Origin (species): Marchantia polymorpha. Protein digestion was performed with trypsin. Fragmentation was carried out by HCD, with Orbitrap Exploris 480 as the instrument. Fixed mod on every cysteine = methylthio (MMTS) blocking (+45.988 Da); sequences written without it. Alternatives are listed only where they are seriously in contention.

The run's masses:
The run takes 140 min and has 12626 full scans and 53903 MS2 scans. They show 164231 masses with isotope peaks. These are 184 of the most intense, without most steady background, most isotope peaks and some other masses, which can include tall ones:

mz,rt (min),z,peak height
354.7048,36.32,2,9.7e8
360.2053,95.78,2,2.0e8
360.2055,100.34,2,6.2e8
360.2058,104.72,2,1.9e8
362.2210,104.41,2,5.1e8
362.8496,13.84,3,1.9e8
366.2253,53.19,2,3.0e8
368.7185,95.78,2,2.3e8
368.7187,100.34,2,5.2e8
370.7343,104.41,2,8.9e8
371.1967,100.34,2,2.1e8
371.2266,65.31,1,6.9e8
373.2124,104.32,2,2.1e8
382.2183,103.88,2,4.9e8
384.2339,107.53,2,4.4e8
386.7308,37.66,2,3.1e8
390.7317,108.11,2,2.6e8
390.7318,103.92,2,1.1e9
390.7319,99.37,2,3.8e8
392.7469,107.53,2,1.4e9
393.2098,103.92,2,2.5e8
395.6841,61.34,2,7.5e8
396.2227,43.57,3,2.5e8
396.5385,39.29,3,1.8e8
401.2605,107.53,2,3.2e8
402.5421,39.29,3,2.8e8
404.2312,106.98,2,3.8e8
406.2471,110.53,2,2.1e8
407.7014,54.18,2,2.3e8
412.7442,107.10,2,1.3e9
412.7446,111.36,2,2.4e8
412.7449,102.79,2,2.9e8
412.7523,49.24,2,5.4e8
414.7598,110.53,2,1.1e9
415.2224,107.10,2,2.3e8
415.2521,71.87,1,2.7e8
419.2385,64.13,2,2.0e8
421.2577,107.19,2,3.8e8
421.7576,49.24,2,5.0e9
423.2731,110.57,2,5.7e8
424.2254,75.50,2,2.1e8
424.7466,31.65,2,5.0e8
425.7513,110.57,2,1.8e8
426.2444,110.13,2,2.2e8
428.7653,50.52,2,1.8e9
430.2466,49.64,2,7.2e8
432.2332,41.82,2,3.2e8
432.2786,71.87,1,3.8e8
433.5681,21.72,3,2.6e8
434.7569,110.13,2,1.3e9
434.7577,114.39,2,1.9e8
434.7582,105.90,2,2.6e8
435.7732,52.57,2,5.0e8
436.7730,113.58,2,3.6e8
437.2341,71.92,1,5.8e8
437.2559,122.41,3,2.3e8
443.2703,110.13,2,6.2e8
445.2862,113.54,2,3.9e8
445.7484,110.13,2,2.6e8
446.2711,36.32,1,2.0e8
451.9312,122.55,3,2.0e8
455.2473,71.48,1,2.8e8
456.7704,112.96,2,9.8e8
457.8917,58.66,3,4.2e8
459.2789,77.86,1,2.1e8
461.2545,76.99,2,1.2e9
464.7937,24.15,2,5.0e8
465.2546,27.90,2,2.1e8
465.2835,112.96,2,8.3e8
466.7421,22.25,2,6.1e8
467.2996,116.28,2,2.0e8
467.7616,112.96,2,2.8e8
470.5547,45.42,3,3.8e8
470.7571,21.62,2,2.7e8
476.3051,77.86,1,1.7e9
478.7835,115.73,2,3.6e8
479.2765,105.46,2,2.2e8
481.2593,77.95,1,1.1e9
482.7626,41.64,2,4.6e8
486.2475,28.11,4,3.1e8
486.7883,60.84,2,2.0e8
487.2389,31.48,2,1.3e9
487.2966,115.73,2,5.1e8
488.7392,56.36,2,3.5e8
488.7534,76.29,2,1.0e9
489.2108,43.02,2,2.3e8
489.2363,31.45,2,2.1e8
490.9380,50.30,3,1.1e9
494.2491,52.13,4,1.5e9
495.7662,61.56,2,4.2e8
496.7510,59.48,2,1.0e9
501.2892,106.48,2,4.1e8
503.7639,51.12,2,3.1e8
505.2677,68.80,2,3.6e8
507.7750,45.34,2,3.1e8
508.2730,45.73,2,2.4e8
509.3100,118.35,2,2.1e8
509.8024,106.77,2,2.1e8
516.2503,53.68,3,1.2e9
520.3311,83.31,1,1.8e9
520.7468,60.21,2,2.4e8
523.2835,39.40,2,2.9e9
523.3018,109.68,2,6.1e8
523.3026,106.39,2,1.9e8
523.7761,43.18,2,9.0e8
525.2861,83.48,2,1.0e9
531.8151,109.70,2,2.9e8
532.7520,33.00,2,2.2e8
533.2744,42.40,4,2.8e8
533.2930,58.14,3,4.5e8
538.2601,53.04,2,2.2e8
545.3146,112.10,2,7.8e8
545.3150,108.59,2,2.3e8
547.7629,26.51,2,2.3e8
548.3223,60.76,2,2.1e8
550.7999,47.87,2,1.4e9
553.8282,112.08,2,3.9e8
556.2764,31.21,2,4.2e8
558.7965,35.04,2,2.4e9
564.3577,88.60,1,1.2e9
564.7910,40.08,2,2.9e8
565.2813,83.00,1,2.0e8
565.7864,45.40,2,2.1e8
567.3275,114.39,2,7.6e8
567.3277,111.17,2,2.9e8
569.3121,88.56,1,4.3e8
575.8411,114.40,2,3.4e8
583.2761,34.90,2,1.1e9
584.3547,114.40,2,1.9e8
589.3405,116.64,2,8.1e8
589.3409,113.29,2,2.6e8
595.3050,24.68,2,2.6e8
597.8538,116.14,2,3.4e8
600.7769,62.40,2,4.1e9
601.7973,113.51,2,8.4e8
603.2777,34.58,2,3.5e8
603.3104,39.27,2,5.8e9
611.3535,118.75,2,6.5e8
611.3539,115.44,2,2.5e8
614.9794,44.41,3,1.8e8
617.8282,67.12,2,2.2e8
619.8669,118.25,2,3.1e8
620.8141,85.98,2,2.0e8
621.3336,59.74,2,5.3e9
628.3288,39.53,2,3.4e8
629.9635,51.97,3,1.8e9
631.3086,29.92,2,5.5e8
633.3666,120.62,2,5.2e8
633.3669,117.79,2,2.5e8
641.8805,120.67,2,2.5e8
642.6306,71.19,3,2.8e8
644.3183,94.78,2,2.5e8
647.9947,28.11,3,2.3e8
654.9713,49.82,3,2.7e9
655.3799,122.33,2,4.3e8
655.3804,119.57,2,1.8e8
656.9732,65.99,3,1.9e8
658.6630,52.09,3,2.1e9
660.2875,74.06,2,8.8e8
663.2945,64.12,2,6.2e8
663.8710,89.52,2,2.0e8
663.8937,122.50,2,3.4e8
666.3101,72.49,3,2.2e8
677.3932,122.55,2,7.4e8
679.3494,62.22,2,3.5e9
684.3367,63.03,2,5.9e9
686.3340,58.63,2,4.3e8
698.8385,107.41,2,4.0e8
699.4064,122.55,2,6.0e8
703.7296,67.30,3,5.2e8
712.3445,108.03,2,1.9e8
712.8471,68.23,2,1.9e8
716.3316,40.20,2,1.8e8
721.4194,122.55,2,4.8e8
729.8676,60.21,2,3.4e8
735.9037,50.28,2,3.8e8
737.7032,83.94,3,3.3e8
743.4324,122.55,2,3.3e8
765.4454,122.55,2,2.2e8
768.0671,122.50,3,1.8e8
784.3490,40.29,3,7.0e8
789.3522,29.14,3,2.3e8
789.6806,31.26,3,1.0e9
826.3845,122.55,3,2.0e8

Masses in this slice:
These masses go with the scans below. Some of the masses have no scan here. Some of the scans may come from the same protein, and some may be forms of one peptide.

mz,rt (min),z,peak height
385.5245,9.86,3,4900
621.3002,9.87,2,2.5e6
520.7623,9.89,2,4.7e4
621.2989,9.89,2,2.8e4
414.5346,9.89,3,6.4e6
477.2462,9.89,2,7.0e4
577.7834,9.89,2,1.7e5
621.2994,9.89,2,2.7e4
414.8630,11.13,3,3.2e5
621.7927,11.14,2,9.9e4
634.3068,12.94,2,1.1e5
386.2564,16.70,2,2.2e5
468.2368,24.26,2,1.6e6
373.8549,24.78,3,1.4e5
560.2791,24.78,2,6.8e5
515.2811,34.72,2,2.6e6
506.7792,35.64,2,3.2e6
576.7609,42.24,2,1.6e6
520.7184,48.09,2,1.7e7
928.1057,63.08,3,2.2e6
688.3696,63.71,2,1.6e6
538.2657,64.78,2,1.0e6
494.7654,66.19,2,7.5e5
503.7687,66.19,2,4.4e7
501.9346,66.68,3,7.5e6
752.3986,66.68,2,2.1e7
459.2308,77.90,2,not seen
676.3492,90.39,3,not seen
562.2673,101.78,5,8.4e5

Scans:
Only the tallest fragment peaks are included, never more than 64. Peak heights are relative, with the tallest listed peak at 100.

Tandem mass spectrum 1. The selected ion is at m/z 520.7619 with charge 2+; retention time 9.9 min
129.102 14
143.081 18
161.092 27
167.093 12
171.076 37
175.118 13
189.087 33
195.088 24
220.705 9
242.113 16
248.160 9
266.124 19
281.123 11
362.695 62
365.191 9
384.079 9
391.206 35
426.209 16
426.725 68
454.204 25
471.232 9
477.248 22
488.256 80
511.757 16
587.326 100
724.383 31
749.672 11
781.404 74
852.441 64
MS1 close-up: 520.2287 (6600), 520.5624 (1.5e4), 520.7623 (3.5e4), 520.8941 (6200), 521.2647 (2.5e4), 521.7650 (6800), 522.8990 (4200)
Interpretation: STAGHVNQAR (very strong)
Source protein: non-specific serine/threonine protein kinase (Mp_4g18390, A0AAF6BB89)
Peaks accounted for: y1 175.118, y4 488.256, y5 587.326, y6 724.383, y6^2 362.695, y7 781.404, y7^2 391.206, y8 852.441, y8^2 426.725, y9^2 477.248, b2 189.087, b5 454.204, y4-NH3 471.232, b2-H2O 171.076, b3-H2O 242.113, a2 161.092, a5 426.209, p-H2O^2 511.757, int GH-CO 167.093, int GH 195.088, int AGH 266.124, int AGHV 365.191

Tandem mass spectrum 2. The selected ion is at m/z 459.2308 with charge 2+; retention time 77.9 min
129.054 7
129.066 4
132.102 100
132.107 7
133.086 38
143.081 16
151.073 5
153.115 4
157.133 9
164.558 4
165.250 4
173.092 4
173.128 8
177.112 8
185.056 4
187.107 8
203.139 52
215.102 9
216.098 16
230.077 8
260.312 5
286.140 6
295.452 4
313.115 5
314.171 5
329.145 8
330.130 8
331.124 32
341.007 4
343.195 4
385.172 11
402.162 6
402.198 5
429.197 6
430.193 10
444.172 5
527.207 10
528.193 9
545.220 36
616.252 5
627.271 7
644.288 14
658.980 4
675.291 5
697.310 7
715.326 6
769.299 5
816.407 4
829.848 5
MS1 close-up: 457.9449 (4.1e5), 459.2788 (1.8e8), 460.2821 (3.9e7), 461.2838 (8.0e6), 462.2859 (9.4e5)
Interpretation: TNDVDVAAL (very strong)
Source protein: non-specific serine/threonine protein kinase (Mp_4g18390, A0AAF6BB89)
Peaks accounted for: y1 132.102, y2 203.139, y8 816.407, b2 216.098, b3 331.124, b4 430.193, b5 545.220, b6 644.288, b7 715.326, b3-H2O 313.115, b5-H2O 527.207, b5-NH3 528.193, b7-H2O 697.310, a4 402.198, int AA 143.081, int DV-CO 187.107, int DV 215.102, int ND 230.077, int DVA 286.140, int VDV 314.171, int NDV 329.145, int DVD 330.130, int DVDV 429.197, int NDVD 444.172

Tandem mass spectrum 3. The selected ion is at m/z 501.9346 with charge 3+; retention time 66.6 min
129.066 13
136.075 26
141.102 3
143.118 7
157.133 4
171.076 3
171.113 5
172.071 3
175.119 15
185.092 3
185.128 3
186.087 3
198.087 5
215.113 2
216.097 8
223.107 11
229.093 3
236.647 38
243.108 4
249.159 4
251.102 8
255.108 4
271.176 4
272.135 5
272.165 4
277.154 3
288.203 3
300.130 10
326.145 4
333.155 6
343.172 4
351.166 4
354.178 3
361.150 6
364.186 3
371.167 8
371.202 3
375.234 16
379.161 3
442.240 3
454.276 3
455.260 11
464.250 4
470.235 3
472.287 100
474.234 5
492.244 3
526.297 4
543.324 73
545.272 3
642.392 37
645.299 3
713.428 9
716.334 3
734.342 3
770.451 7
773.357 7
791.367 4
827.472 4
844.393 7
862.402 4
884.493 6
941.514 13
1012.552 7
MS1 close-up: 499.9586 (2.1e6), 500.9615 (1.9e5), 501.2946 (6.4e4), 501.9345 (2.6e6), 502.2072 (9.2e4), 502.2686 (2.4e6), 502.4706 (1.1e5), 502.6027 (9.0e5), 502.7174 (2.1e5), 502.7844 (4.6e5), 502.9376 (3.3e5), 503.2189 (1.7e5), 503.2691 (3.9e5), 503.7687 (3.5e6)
Interpretation: GASYLAGGGGAVAPSIR (very strong)
Source protein: non-specific serine/threonine protein kinase (Mp_4g18390, A0AAF6BB89)
Peaks accounted for: y1 175.119, y2 288.203, y3 375.234, y4 472.287, y4^2 236.647, y5 543.324, y5^2 272.165, y6 642.392, y7 713.428, y8 770.451, y9 827.472, y10 884.493, y11 941.514, y12 1012.552, b2 129.066, b3 216.097, b4 379.161, b5 492.244, b9 734.342, b10 791.367, b11 862.402, y2-NH3 271.176, y4-H2O 454.276, y4-NH3 455.260, y5-NH3 526.297, b3-H2O 198.087, b4-H2O 361.150, b5-H2O 474.234, b6-H2O 545.272, b9-H2O 716.334, b10-H2O 773.357, b11-H2O 844.393, a4 351.166, a5 464.250, int AV-CO 143.118, int LA-CO 157.133, int AV 171.113, int GGG 172.071, int PS 185.092, int LA 185.128, int AGG 186.087, int SY-CO 223.107, int GGGG 229.093, int AGGG 243.108, int YL-CO 249.159, int SY 251.102, int YL 277.154, int SYL 364.186, immonium Y 136.075

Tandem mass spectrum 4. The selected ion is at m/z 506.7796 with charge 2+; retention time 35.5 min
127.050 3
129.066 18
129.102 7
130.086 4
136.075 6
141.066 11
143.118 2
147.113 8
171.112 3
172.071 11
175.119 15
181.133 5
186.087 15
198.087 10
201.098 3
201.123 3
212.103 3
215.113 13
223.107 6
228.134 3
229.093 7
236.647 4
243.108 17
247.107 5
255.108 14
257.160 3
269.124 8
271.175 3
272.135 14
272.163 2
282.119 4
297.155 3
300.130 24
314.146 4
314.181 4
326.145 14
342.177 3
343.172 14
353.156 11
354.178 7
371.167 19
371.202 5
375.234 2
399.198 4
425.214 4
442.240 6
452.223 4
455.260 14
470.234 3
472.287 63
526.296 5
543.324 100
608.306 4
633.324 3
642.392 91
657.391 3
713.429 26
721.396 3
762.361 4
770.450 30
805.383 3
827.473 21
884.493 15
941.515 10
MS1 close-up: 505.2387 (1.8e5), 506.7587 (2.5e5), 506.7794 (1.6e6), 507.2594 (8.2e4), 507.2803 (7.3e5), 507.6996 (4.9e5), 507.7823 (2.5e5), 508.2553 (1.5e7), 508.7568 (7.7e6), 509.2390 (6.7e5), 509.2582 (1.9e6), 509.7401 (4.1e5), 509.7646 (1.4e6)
Relative to scan 3, this peptide measures about 491.24 Da lighter. Recurring here: that scan's y4, y5, y6, y7, y8, y9, y10 and y11. Moved by the same mass: scan 3's b9 to 243.108 (b4 here), b10 to 300.130 (b5 here), b11 to 371.167 (b6 here).
Interpretation: AGGGGAVAPSIR (very strong)
Source protein: non-specific serine/threonine protein kinase (Mp_4g18390, A0AAF6BB89)
Peaks accounted for: y1 175.119, y3 375.234, y4 472.287, y5 543.324, y6 642.392, y7 713.429, y8 770.450, y9 827.473, y10 884.493, y11 941.515, b2 129.066, b3 186.087, b4 243.108, b5 300.130, b6 371.167, b7 470.234, y2-NH3 271.175, y4-NH3 455.260, y5-NH3 526.296, b5-H2O 282.119, b6-H2O 353.156, b7-H2O 452.223, a4 215.113, a5 272.135, a6 343.172, a7 442.240, int AV-CO 143.118, int AV 171.112, int GGG 172.071, int SI 201.123, int GAV 228.134, int GGGG 229.093

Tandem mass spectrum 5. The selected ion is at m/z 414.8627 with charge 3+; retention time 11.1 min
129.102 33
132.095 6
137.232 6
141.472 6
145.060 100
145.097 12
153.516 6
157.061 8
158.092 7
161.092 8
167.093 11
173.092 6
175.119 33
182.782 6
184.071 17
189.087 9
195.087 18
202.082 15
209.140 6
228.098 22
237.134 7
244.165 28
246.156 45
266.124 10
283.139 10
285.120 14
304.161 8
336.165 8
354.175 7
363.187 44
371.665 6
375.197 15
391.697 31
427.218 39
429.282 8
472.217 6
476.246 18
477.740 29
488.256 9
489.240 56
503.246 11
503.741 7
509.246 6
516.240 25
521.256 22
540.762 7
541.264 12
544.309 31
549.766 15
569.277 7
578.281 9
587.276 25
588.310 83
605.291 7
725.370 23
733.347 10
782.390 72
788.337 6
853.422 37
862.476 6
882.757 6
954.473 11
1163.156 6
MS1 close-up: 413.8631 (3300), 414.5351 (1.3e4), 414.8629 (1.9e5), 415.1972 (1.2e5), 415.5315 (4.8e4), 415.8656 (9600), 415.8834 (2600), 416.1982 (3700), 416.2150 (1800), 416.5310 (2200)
Interpretation: SGGSTAGHVNQ(+0.98)AR (very strong)
Source protein: non-specific serine/threonine protein kinase (Mp_4g18390, A0AAF6BB89)
Peaks accounted for: y1 175.119, y2 246.156, y3 375.197, y4 489.240, y5 588.310, y6 725.370, y6^2 363.187, y7 782.390, y7^2 391.697, y8 853.422, y8^2 427.218, y9 954.473, y9^2 477.740, y10^2 521.256, y11^2 549.766, y12^2 578.281, b2 145.060, b3 202.082, y1-NH3 158.092, y4-NH3 472.217, y11-H2O^2 540.762, y12-H2O^2 569.277, b3-H2O 184.071, int TA-CO 145.097, int ST-CO 161.092, int GH-CO 167.093, int TA 173.092, int ST 189.087, int GH 195.087, int HV-CO 209.140, int HV 237.134, int AGH 266.124

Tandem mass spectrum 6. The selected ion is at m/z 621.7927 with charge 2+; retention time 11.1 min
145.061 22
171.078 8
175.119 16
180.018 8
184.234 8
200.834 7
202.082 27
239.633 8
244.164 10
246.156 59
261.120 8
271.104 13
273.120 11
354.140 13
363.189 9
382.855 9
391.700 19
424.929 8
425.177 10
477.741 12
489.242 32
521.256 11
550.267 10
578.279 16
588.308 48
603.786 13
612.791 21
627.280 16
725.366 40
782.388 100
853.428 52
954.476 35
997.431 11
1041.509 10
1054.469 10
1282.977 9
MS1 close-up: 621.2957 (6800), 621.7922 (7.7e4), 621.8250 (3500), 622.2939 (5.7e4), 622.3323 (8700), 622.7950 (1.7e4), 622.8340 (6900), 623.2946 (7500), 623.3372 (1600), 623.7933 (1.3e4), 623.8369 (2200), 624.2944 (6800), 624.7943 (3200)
Same neutral mass as scan 5, at another charge and at about the same time. Recurring here: that scan's y6^2, y7, y7^2, y8, y9, y9^2, y10^2 and y12^2.
Interpretation: SGGSTAGHVNQ(+0.98)AR (moderate); else SGGSTAGHVN(+0.98)QAR (very weak)
Source protein: non-specific serine/threonine protein kinase (Mp_4g18390, A0AAF6BB89)
Fragments explained for the first candidate: y1 175.119, y2 246.156, y4 489.242, y5 588.308, y6 725.366, y6^2 363.189, y7 782.388, y7^2 391.700, y8 853.428, y9 954.476, y9^2 477.741, y10 1041.509, y10^2 521.256, y12^2 578.279, b2 145.061, b3 202.082, b11 997.431, b4-H2O 271.104, p-H2O^2 612.791

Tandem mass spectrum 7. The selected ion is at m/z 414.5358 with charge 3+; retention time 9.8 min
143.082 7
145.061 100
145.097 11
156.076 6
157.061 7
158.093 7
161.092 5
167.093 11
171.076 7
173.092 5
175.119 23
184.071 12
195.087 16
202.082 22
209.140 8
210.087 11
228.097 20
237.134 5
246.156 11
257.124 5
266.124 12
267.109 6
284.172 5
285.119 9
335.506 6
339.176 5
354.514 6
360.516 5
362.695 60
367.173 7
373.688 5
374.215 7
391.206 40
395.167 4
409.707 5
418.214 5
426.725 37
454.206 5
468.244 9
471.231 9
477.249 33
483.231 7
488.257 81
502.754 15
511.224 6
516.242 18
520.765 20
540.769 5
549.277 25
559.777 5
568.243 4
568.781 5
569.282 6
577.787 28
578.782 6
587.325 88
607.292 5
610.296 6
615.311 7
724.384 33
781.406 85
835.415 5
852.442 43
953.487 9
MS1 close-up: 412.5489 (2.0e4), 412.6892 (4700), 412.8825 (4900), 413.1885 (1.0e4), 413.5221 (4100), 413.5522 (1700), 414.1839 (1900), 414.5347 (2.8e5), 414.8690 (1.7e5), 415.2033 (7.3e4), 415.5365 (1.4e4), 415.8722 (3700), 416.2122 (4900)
Relative to scan 5, this peptide measures about 0.98 Da lighter. The peaks in common include scan 5's b2, b3, y1 and y2. Shifted by that mass, divided by the ion's charge: that scan's y3 to 374.215, y4 to 488.257, y5 to 587.325, y6 to 724.384, y6^2 to 362.695.
Interpretation: SGGSTAGHVNQAR (very strong)
Source protein: non-specific serine/threonine protein kinase (Mp_4g18390, A0AAF6BB89)
Peaks accounted for: y1 175.119, y2 246.156, y3 374.215, y4 488.257, y5 587.325, y6 724.384, y6^2 362.695, y7 781.406, y7^2 391.206, y8 852.442, y8^2 426.725, y9 953.487, y9^2 477.249, y10^2 520.765, y11^2 549.277, y12^2 577.787, b2 145.061, b3 202.082, y1-NH3 158.093, y4-NH3 471.231, y8-NH3 835.415, y8-NH3^2 418.214, y9-H2O^2 468.244, y12-H2O^2 568.781, b3-H2O 184.071, int TA-CO 145.097, int GH-CO 167.093, int TA 173.092, int GH 195.087, int HV-CO 209.140, int HV 237.134, int AGH 266.124, int TAGH 367.173, y12-H2O^2 isotope 569.282

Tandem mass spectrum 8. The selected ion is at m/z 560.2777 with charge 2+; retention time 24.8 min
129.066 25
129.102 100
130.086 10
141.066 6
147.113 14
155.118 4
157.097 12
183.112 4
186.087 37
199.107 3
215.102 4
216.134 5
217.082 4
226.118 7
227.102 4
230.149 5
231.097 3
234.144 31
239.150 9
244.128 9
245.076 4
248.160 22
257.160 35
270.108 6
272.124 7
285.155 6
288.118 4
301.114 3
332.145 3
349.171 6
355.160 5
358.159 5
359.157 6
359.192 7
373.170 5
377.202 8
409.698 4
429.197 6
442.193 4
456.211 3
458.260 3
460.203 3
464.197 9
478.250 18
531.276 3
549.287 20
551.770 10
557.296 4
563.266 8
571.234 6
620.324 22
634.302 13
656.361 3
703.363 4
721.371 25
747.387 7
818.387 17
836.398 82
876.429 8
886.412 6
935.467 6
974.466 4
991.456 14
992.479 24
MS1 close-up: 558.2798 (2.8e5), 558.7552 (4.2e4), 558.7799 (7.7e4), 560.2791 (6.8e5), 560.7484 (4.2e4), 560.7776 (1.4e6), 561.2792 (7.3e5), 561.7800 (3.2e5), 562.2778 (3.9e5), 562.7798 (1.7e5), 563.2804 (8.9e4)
Interpretation: KDELAVDDSK (very strong)
Source protein: UBC core domain-containing protein (Mp_4g14440, A0AAF6B9U8)
Peaks accounted for: y1 147.113, y2 234.144, y3 349.171, y4 464.197, y5 563.266, y6 634.302, y7 747.387, y8 876.429, y9 991.456, b2 244.128, b3 373.170, b5 557.296, b6 656.361, b8 886.412, y1-H2O 129.102, y1-NH3 130.086, y3-NH3 332.145, b2-H2O 226.118, b2-NH3 227.102, b3-H2O 355.160, a2 216.134, p-NH3^2 551.770, int DEL 358.159, int DELA 429.197

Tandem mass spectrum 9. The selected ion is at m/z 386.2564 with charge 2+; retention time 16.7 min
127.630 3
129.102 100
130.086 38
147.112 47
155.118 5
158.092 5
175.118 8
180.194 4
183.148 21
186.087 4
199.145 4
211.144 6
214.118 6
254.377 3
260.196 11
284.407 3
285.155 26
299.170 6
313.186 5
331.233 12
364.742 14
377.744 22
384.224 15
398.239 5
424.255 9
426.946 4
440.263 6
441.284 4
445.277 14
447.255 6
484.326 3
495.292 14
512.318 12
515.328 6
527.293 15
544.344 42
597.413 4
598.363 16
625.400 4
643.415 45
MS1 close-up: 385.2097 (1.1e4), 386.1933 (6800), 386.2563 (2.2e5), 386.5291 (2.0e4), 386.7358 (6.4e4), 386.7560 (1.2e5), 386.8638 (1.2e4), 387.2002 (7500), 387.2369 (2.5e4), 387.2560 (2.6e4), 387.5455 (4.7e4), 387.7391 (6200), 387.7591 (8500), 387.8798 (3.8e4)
Interpretation: KVVNALK (very strong)
Source protein: Thioredoxin domain-containing protein (AXG93_17s1020, A0A176VHX6)
Peaks accounted for: y1 147.112, y2 260.196, y3 331.233, y4 445.277, y5 544.344, y6 643.415, b4 441.284, b5 512.318, b6 625.400, y1-H2O 129.102, y1-NH3 130.086, b2-NH3 211.144, b4-NH3 424.255, b5-NH3 495.292, a5 484.326, p-NH3^2 377.744, int NA-CO 158.092, int NA 186.087, int VV 199.145, int VN 214.118, int VNA 285.155, int NAL 299.170, int VVN 313.186, int VVNA 384.224, int VNAL 398.239

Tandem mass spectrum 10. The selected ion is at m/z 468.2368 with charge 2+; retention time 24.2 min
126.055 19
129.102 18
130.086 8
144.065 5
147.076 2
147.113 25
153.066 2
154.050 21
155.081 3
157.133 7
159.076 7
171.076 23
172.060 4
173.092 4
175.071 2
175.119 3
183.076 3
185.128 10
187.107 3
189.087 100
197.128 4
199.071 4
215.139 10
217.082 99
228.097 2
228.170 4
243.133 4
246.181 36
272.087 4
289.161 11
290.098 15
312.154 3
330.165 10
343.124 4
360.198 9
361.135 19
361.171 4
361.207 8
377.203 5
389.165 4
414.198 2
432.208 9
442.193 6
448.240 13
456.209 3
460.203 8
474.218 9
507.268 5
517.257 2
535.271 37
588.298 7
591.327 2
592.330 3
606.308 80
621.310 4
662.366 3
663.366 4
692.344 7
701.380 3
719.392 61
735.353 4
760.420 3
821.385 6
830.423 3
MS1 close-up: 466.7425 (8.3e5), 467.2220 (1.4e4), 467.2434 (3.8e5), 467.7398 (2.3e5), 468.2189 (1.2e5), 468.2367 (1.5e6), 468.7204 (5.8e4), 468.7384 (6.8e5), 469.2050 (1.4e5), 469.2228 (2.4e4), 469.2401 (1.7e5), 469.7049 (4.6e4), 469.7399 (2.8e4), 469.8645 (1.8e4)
Interpretation: SEIASSDVK (very strong)
Source protein: non-specific serine/threonine protein kinase (Mp_4g18390, A0AAF6BB89)
Peaks accounted for: y1 147.113, y2 246.181, y3 361.207, y4 448.240, y5 535.271, y6 606.308, y7 719.392, y7^2 360.198, b2 217.082, b3 330.165, y1-H2O 129.102, y1-NH3 130.086, y2-H2O 228.170, y5-H2O 517.257, y6-H2O 588.298, y7-H2O 701.380, y8-H2O 830.423, b2-H2O 199.071, b3-H2O 312.154, a2 189.087, int SS-CO 147.076, int IA-CO 157.133, int AS 159.076, int SS 175.071, int IA 185.128, int EI-CO 215.139, int EI 243.133, int SSD-H2O 272.087, int SSD 290.098, int ASSD 361.135, int SSDV 389.165

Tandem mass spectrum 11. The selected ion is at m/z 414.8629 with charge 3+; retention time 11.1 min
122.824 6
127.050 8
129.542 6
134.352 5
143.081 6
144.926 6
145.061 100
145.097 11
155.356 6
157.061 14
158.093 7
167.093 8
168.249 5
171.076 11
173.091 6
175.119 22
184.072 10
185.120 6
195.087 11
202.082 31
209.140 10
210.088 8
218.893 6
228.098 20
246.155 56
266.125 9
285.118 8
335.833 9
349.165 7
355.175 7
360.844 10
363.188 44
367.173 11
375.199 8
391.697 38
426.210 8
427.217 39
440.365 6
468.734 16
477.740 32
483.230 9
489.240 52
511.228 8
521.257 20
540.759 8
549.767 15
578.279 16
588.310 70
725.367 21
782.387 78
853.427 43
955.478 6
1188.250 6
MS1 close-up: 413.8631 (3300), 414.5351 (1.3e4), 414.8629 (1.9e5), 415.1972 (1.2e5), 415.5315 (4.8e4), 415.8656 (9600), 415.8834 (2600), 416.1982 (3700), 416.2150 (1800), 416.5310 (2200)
Same precursor as scan 5 and at about the same time. Recurring here: scan 5's y7, y7^2, y8, y8^2, y9^2, y10^2, y11^2 and y12^2.
Interpretation: SGGSTAGHVNQ(+0.98)AR (strong); else SGGSTAGHVN(+0.98)QAR (very weak)
Source protein: non-specific serine/threonine protein kinase (Mp_4g18390, A0AAF6BB89)
Fragments explained for the first candidate: y1 175.119, y2 246.155, y3 375.199, y4 489.240, y5 588.310, y6 725.367, y6^2 363.188, y7 782.387, y7^2 391.697, y8 853.427, y8^2 427.217, y9^2 477.740, y10^2 521.257, y11^2 549.767, y12^2 578.279, b2 145.061, b3 202.082, y1-NH3 158.093, y9-H2O^2 468.734, y11-H2O^2 540.759, b2-H2O 127.050, b3-H2O 184.072, int TA-CO 145.097, int GH-CO 167.093, int TA 173.091, int GH 195.087, int AGH 266.125, int TAGH 367.173

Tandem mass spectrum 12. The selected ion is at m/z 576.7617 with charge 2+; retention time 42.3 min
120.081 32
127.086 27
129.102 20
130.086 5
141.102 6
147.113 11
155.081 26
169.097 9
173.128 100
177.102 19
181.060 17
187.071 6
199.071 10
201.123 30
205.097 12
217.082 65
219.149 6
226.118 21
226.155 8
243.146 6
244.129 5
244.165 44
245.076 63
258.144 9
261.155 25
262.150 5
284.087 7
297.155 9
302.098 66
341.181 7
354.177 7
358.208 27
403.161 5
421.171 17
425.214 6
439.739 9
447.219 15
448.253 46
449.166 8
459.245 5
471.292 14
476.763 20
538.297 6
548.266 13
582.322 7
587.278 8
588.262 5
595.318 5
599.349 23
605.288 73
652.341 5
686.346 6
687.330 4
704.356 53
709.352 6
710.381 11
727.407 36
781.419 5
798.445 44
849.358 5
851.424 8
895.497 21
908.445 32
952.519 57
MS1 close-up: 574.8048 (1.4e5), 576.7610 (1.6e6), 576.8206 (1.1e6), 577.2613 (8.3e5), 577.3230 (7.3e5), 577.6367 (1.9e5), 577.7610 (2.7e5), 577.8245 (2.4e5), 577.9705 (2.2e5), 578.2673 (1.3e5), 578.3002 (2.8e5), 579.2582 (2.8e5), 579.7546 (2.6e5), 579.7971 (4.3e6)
Interpretation: DEGFVGTGENK (very strong)
Source protein: non-specific serine/threonine protein kinase (Mp_4g18390, A0AAF6BB89)
Peaks accounted for: y1 147.113, y2 261.155, y4 447.219, y5 548.266, y6 605.288, y7 704.356, y8 851.424, y9 908.445, b2 245.076, b3 302.098, b4 449.166, y1-H2O 129.102, y1-NH3 130.086, y2-H2O 243.146, y2-NH3 244.129, y6-H2O 587.278, y6-NH3 588.262, y7-H2O 686.346, y7-NH3 687.330, b3-H2O 284.087, a2 217.082, a4 421.171, int VGT 258.144, immonium F 120.081

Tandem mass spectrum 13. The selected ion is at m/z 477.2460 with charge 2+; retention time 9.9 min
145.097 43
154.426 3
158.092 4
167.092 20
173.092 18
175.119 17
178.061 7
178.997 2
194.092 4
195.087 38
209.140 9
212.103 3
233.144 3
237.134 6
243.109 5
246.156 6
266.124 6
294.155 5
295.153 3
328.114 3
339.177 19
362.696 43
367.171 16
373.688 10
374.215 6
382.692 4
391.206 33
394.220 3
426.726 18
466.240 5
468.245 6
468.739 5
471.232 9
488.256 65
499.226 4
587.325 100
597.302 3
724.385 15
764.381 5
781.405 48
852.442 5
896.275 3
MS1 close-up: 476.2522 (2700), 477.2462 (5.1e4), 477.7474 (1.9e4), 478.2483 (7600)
Compared with scan 1, the neutral mass is about 87.03 Da lighter. The two peak together, so the shorter may have broken off the longer in the ion source. Recurring here: that scan's y4, y5, y6, y6^2, y7, y7^2, y8 and y8^2. Moved by the same mass: scan 1's b5 to 367.171 (b4 here).
Interpretation: TAGHVNQAR (very strong)
Source protein: non-specific serine/threonine protein kinase (Mp_4g18390, A0AAF6BB89)
Peaks accounted for: y1 175.119, y2 246.156, y3 374.215, y4 488.256, y5 587.325, y6 724.385, y6^2 362.696, y7 781.405, y7^2 391.206, y8 852.442, y8^2 426.726, b2 173.092, b4 367.171, b5 466.240, y1-NH3 158.092, y4-NH3 471.232, y7-NH3 764.381, y7-NH3^2 382.692, b3-H2O 212.103, a2 145.097, a4 339.177, p-H2O^2 468.245, p-NH3^2 468.739, int GH-CO 167.092, int GH 195.087, int HV-CO 209.140, int HV 237.134, int NQ 243.109, int AGH 266.124, int GHV 294.155

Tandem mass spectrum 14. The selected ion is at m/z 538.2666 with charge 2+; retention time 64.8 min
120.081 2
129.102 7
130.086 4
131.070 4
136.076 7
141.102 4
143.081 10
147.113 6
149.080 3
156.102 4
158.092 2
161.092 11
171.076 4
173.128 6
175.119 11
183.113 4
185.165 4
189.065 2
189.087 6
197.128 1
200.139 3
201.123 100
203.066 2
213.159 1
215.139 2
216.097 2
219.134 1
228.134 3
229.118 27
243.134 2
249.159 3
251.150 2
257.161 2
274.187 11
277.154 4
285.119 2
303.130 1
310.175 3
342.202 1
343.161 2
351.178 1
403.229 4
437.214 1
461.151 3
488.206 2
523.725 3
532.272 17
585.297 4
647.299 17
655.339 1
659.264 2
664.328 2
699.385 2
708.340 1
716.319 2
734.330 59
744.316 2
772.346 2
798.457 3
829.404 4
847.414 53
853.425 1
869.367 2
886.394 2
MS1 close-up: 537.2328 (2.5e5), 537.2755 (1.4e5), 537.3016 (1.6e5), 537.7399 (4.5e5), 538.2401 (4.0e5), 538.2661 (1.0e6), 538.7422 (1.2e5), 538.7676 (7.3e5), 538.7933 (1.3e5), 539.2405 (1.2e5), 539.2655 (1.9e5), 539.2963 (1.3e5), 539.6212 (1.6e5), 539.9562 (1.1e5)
Interpretation: DILSDEEVR (very strong)
Source protein: Thioredoxin domain-containing protein (AXG93_17s1020, A0A176VHX6)
Peaks accounted for: y1 175.119, y2 274.187, y3 403.229, y4 532.272, y5 647.299, y6 734.330, y7 847.414, b2 229.118, b3 342.202, y1-NH3 158.092, y2-NH3 257.161, y6-H2O 716.319, y7-H2O 829.404, a2 201.123, int SD 203.066, int SDEE 461.151

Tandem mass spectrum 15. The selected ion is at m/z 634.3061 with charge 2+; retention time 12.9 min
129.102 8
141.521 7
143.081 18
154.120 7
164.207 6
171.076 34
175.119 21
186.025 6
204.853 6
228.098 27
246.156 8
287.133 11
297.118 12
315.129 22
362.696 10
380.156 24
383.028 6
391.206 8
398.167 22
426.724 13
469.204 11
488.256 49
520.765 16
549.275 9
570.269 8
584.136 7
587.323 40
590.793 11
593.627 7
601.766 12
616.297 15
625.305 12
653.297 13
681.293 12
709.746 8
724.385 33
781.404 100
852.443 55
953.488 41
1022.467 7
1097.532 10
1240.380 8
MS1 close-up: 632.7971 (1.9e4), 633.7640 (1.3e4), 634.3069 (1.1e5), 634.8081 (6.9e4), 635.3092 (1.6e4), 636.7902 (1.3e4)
Compared with scan 7, this peptide measures about 26.01 Da heavier. Recurring here: that scan's y6^2, y7, y7^2, y8, y8^2, y9, y10^2 and y11^2. Moved by the same mass: scan 7's b2 to 171.076, b3 to 228.098.
Interpretation: (+26.02)-SGGSTAGHVNQAR (moderate)
Source protein: non-specific serine/threonine protein kinase (Mp_4g18390, A0AAF6BB89), if the peptide is right
Peaks accounted for: y1 175.119, y2 246.156, y4 488.256, y5 587.323, y6 724.385, y6^2 362.696, y7 781.404, y7^2 391.206, y8 852.443, y8^2 426.724, y9 953.488, y10^2 520.765, y11^2 549.275, b2 171.076, b3 228.098, b4 315.129, b8 681.293, b11 1022.467, b4-H2O 297.118, b5-H2O 398.167, b6-H2O 469.204, a2 143.081, a4 287.133, a8 653.297, p-H2O^2 625.305

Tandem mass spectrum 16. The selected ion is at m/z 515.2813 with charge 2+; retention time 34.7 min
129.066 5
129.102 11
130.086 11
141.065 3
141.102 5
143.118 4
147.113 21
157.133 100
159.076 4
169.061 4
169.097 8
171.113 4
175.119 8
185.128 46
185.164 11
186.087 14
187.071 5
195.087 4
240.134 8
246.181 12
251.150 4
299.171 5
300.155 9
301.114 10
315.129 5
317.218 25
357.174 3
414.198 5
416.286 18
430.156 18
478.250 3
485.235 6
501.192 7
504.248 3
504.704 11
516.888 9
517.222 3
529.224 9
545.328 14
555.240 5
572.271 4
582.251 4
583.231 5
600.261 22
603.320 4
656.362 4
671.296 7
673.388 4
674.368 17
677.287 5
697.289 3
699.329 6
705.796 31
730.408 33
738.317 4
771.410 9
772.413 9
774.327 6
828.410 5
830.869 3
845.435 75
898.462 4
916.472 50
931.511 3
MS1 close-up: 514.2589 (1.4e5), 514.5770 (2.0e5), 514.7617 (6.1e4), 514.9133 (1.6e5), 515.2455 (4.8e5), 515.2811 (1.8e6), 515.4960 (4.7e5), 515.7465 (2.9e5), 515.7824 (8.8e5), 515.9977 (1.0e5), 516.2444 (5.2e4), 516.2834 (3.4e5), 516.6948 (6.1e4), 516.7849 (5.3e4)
Interpretation: LADGQEVAVK (very strong)
Source protein: a variant or close relative of non-specific serine/threonine protein kinase (Mp_4g18390, A0AAF6BB89)
Peaks accounted for: y1 147.113, y2 246.181, y3 317.218, y4 416.286, y5 545.328, y6 673.388, y7 730.408, y8 845.435, y9 916.472, b2 185.128, b3 300.155, b4 357.174, b5 485.235, y1-H2O 129.102, y1-NH3 130.086, y6-NH3 656.362, y8-NH3 828.410, y9-H2O 898.462, a2 157.133, int VA-CO 143.118, int AD-CO 159.076, int VA 171.113, int GQ 186.087, int AD 187.071, int DGQ 301.114, int GQE 315.129, int GQEV 414.198, int DGQE 430.156

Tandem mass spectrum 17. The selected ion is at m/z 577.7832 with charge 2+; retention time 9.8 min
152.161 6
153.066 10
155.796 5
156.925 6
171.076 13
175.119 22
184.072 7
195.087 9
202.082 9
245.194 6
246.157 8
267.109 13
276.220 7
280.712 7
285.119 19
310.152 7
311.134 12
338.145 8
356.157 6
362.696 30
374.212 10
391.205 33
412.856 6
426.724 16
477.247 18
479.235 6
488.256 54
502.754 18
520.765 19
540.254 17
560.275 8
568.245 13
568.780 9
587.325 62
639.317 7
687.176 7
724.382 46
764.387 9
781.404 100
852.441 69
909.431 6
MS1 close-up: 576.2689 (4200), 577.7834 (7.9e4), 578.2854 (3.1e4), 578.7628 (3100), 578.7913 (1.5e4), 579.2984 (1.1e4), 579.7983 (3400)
Relative to scan 7, this peptide measures about 87.03 Da lighter. The two peak together, so the shorter may have broken off the longer in the ion source. The peaks in common include scan 7's y6, y6^2, y7, y7^2, y8, y8^2, y9^2 and y10^2.
Interpretation: GGSTAGHVNQAR (very strong)
Source protein: non-specific serine/threonine protein kinase (Mp_4g18390, A0AAF6BB89)
Peaks accounted for: y1 175.119, y2 246.157, y3 374.212, y4 488.256, y5 587.325, y6 724.382, y6^2 362.696, y7 781.404, y7^2 391.205, y8 852.441, y8^2 426.724, y9^2 477.247, y10^2 520.765, b3 202.082, b7 568.245, b3-H2O 184.072, b4-H2O 285.119, b5-H2O 356.157, a7 540.254, p-H2O^2 568.780, int GH 195.087, int HVNQ 479.235

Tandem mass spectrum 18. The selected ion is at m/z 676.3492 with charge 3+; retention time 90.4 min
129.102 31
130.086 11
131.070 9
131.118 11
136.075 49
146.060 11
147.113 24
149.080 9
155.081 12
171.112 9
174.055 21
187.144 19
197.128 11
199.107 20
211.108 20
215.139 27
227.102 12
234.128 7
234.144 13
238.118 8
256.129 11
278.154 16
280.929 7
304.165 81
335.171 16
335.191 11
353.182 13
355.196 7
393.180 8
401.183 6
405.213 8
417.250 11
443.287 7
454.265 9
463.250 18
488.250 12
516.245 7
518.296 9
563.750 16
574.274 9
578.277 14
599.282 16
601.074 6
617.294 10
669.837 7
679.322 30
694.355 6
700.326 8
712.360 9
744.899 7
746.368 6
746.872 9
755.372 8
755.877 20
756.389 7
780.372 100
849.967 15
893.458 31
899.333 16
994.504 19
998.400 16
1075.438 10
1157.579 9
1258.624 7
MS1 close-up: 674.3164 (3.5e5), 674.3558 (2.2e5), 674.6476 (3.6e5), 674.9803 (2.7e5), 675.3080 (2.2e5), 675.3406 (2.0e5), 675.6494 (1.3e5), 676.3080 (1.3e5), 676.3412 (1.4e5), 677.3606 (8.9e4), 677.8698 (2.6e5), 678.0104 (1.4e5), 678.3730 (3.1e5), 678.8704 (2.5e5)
Interpretation: LW(+3.99)ITPGPTYTITTDQTSK (strong)
Source protein: non-specific serine/threonine protein kinase (Mp_4g18390, A0AAF6BB89)
Peaks accounted for: y1 147.113, y2 234.144, y3 335.191, y4 463.250, y5 578.277, y6 679.322, y7 780.372, y8 893.458, y9 994.504, y11 1258.624, y14^2 755.372, b2 304.165, b3 417.250, b4 518.296, y1-H2O 129.102, y1-NH3 130.086, y14-H2O^2 746.368, int PG 155.081, int TP-CO 171.112, int IT-CO 187.144, int IT-H2O 197.128, int TP 199.107, int IT 215.139, int TPG-H2O 238.118, int TPG 256.129, int TPGP 353.182, int W(+3.99)IT 405.213, int PGPTY 516.245, int PGPTYT 617.294, immonium Y 136.075, y14-H2O^2 isotope 746.872

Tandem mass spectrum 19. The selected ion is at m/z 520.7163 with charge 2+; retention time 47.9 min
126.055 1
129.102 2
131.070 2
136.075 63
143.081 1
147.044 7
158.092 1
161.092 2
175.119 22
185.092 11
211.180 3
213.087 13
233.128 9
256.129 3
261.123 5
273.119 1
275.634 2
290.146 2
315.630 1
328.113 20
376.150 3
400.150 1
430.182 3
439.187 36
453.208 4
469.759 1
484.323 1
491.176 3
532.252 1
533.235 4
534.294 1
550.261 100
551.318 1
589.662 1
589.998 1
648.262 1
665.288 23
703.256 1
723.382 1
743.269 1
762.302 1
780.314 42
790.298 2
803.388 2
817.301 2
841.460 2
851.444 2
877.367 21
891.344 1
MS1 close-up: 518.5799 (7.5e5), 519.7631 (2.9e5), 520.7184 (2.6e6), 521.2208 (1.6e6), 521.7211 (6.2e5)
Interpretation: YPDDPYDR (very strong)
Source protein: non-specific serine/threonine protein kinase (Mp_4g18390, A0AAF6BB89)
Peaks accounted for: y1 175.119, y2 290.146, y3 453.208, y4 550.261, y4^2 275.634, y5 665.288, y6 780.314, y7 877.367, y7^2 439.187, b2 261.123, b3 376.150, b4 491.176, y1-NH3 158.092, y2-NH3 273.119, y4-H2O 532.252, y4-NH3 533.235, y5-NH3 648.262, y6-H2O 762.302, y7-H2O^2 430.182, a2 233.128, int PD-CO 185.092, int PD 213.087, int PDD 328.113, int PDDPYD 703.256, immonium Y 136.075

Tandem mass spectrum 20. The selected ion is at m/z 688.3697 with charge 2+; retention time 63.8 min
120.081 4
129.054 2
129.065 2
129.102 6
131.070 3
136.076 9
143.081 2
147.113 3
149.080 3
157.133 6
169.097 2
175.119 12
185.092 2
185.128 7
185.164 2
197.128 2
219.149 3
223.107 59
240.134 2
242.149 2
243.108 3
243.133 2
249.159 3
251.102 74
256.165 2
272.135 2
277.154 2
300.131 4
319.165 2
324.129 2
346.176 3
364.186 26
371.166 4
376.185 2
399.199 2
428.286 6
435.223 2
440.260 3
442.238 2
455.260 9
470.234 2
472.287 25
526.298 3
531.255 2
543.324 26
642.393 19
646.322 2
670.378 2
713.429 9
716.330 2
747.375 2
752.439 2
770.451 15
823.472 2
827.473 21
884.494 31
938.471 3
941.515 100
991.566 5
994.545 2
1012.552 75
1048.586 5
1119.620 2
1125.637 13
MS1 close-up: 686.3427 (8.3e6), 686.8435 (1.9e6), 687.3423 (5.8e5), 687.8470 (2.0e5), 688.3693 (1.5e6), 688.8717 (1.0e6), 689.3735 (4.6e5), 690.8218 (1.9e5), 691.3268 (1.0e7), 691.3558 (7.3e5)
Relative to scan 3, the neutral mass is about 128.06 Da lighter. Recurring here: scan 3's y5, y6, y7, y8, y9, y10, y11 and y12. Moved by the same mass: scan 3's b4 to 251.102 (b2 here), b5 to 364.186 (b3 here).
Interpretation: SYLAGGGGAVAPSIR (very strong)
Source protein: non-specific serine/threonine protein kinase (Mp_4g18390, A0AAF6BB89)
Peaks accounted for: y1 175.119, y4 472.287, y5 543.324, y6 642.393, y7 713.429, y8 770.451, y9 827.473, y10 884.494, y11 941.515, y12 1012.552, y13 1125.637, b2 251.102, b3 364.186, b4 435.223, y4-NH3 455.260, y5-NH3 526.298, y8-H2O 752.439, y12-H2O 994.545, b3-H2O 346.176, b6-H2O 531.255, b9-H2O 716.330, a2 223.107, int AG 129.065, int LA-CO 157.133, int AP 169.097, int PS 185.092, int LA 185.128, int LAG 242.149, int AGGG 243.108, int YL-CO 249.159, int YL 277.154, immonium Y 136.076

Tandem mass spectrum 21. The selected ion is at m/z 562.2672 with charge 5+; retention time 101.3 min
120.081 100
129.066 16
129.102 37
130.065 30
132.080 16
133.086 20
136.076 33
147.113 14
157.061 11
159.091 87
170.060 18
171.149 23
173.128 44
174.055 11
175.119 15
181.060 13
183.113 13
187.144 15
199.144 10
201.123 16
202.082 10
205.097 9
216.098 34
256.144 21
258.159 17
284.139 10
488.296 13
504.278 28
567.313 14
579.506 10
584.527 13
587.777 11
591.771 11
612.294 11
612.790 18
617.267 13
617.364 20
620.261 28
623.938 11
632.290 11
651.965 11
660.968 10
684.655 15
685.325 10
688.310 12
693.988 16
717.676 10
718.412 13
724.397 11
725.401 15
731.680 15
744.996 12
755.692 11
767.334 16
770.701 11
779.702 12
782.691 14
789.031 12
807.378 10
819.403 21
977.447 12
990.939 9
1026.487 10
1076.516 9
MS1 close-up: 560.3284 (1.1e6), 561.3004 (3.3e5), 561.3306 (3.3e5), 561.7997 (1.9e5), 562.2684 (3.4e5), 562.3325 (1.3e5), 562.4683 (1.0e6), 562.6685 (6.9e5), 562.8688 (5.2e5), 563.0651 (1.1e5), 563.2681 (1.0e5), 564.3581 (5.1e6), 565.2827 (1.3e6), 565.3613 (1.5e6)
Interpretation: no reliable match

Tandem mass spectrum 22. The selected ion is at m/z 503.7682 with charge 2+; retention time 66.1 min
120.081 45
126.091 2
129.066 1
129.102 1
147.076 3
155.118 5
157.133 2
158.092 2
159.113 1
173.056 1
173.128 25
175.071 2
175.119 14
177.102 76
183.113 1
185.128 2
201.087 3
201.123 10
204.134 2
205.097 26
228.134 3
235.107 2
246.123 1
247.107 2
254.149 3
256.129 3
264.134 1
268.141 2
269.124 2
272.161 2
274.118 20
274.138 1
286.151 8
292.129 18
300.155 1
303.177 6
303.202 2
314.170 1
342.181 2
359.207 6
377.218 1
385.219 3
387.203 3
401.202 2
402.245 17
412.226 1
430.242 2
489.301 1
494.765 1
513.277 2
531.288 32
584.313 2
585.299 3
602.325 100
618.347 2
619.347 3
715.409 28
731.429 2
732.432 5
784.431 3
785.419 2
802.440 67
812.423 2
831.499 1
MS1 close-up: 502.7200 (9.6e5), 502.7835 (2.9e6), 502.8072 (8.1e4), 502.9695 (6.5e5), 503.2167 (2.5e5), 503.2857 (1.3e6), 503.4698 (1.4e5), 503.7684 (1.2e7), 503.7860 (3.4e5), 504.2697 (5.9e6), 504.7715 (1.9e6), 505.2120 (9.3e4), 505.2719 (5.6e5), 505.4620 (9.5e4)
Interpretation: GFSLAEVQR (very strong)
Source protein: non-specific serine/threonine protein kinase (Mp_4g18390, A0AAF6BB89)
Peaks accounted for: y1 175.119, y2 303.177, y3 402.245, y4 531.288, y5 602.325, y6 715.409, y7 802.440, b2 205.097, b3 292.129, y1-NH3 158.092, y2-NH3 286.151, y3-NH3 385.219, y4-H2O 513.277, y5-H2O 584.313, y5-NH3 585.299, y7-H2O 784.431, y7-NH3 785.419, b3-H2O 274.118, b4-H2O 387.203, a2 177.102, a3 264.134, p-H2O^2 494.765, int LA-CO 157.133, int SL-CO 173.128, int SL-H2O 183.113, int LA 185.128, int AE 201.087, int SL 201.123, int VQ 228.134, int FS 235.107, int SLA-H2O 254.149, int SLA 272.161, int AEV 300.155, int LAE 314.170, int SLAE 401.202, immonium F 120.081
Looks chimeric with: SSVLESVVGK (2+), giving b2 175.071, y2 204.134, b3 274.138, y3 303.202, y5 489.301, y6 618.347, y7 731.429

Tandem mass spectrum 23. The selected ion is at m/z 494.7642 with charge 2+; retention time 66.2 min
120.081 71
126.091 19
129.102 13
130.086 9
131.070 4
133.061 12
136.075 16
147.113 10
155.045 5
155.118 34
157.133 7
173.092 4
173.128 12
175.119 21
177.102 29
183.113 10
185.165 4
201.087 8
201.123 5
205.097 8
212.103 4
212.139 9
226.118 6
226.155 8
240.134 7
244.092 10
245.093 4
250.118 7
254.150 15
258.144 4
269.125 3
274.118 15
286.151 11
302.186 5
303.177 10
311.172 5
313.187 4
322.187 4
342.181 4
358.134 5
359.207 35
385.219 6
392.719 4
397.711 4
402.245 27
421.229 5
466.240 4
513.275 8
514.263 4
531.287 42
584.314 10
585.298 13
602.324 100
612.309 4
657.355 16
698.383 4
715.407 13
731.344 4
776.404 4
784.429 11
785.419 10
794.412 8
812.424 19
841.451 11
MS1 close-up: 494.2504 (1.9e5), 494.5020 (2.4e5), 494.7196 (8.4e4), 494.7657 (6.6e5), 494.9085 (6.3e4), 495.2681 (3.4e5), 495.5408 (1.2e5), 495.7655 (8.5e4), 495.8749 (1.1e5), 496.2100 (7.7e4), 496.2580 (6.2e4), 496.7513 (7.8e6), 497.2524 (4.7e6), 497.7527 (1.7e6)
Compared with scan 22, this peptide measures about 18.01 Da lighter. Recurring here: scan 22's b2, y1, y2, y3, y4, y5 and y6. Moved by the same mass: scan 22's b3 to 274.118, y7 to 784.429.
Interpretation: GFS(-18.01)LAEVQR (strong)
Source protein: non-specific serine/threonine protein kinase (Mp_4g18390, A0AAF6BB89)
Peaks accounted for: y1 175.119, y2 303.177, y3 402.245, y4 531.287, y5 602.324, y6 715.407, y7 784.429, y7^2 392.719, b2 205.097, b3 274.118, y2-NH3 286.151, y3-NH3 385.219, y4-H2O 513.275, y4-NH3 514.263, y5-H2O 584.314, y5-NH3 585.298, y6-NH3 698.383, a2 177.102, int S(-18.01)L-CO 155.118, int AE-CO 173.092, int S(-18.01)L 183.113, int AE 201.087, int S(-18.01)LA 254.150, immonium F 120.081

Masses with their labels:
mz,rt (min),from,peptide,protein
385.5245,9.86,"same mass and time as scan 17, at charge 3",GGSTAGHVNQAR,non-specific serine/threonine protein kinase (A0AAF6BB89)
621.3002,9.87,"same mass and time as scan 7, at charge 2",SGGSTAGHVNQAR,non-specific serine/threonine protein kinase (A0AAF6BB89)
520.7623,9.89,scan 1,STAGHVNQAR,non-specific serine/threonine protein kinase (A0AAF6BB89)
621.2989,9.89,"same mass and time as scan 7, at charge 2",SGGSTAGHVNQAR,non-specific serine/threonine protein kinase (A0AAF6BB89)
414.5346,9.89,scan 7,SGGSTAGHVNQAR,non-specific serine/threonine protein kinase (A0AAF6BB89)
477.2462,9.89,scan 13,TAGHVNQAR,non-specific serine/threonine protein kinase (A0AAF6BB89)
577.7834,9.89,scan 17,GGSTAGHVNQAR,non-specific serine/threonine protein kinase (A0AAF6BB89)
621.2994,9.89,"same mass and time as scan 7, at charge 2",SGGSTAGHVNQAR,non-specific serine/threonine protein kinase (A0AAF6BB89)
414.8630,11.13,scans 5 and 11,SGGSTAGHVNQ(+0.98)AR,non-specific serine/threonine protein kinase (A0AAF6BB89)
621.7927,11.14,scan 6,SGGSTAGHVNQ(+0.98)AR (site uncertain),non-specific serine/threonine protein kinase (A0AAF6BB89)
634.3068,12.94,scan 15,(+26.02)-SGGSTAGHVNQAR (uncertain),"non-specific serine/threonine protein kinase (A0AAF6BB89), if the peptide is right"
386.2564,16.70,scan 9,KVVNALK,Thioredoxin domain-containing protein (A0A176VHX6)
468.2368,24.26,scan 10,SEIASSDVK,non-specific serine/threonine protein kinase (A0AAF6BB89)
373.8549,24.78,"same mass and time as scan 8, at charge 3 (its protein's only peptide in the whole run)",KDELAVDDSK,UBC core domain-containing protein (A0AAF6B9U8) (rests on one peptide)
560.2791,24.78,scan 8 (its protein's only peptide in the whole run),KDELAVDDSK,UBC core domain-containing protein (A0AAF6B9U8) (rests on one peptide)
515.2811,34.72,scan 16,LADGQEVAVK,a variant or close relative of non-specific serine/threonine protein kinase (A0AAF6BB89)
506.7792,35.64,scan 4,AGGGGAVAPSIR,non-specific serine/threonine protein kinase (A0AAF6BB89)
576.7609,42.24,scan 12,DEGFVGTGENK,non-specific serine/threonine protein kinase (A0AAF6BB89)
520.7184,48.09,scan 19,YPDDPYDR,non-specific serine/threonine protein kinase (A0AAF6BB89)
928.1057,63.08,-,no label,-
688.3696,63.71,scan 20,SYLAGGGGAVAPSIR,non-specific serine/threonine protein kinase (A0AAF6BB89)
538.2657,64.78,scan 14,DILSDEEVR,Thioredoxin domain-containing protein (A0A176VHX6)
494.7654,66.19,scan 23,GFS(-18.01)LAEVQR,non-specific serine/threonine protein kinase (A0AAF6BB89)
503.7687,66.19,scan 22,GFSLAEVQR,non-specific serine/threonine protein kinase (A0AAF6BB89)
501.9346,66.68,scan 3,GASYLAGGGGAVAPSIR,non-specific serine/threonine protein kinase (A0AAF6BB89)
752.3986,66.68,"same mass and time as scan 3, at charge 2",GASYLAGGGGAVAPSIR,non-specific serine/threonine protein kinase (A0AAF6BB89)
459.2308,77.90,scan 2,TNDVDVAAL,non-specific serine/threonine protein kinase (A0AAF6BB89)
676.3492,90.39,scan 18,LW(+3.99)ITPGPTYTITTDQTSK,non-specific serine/threonine protein kinase (A0AAF6BB89)
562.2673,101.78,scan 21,no label,-

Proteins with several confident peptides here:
- Scans 1, 2, 3, 4, 5, 6, 7, 10, 11, 12, 13, 16, 17, 18, 19, 20, 22 and 23: 14 peptides of non-specific serine/threonine protein kinase (Mp_4g18390, A0AAF6BB89) or of its close relatives. Scan 15 may belong here too.
- Scans 9 and 14: 2 peptides of Thioredoxin domain-containing protein (AXG93_17s1020, A0A176VHX6). These scans cover residues 431-437 and 447-455 of its 498 residues.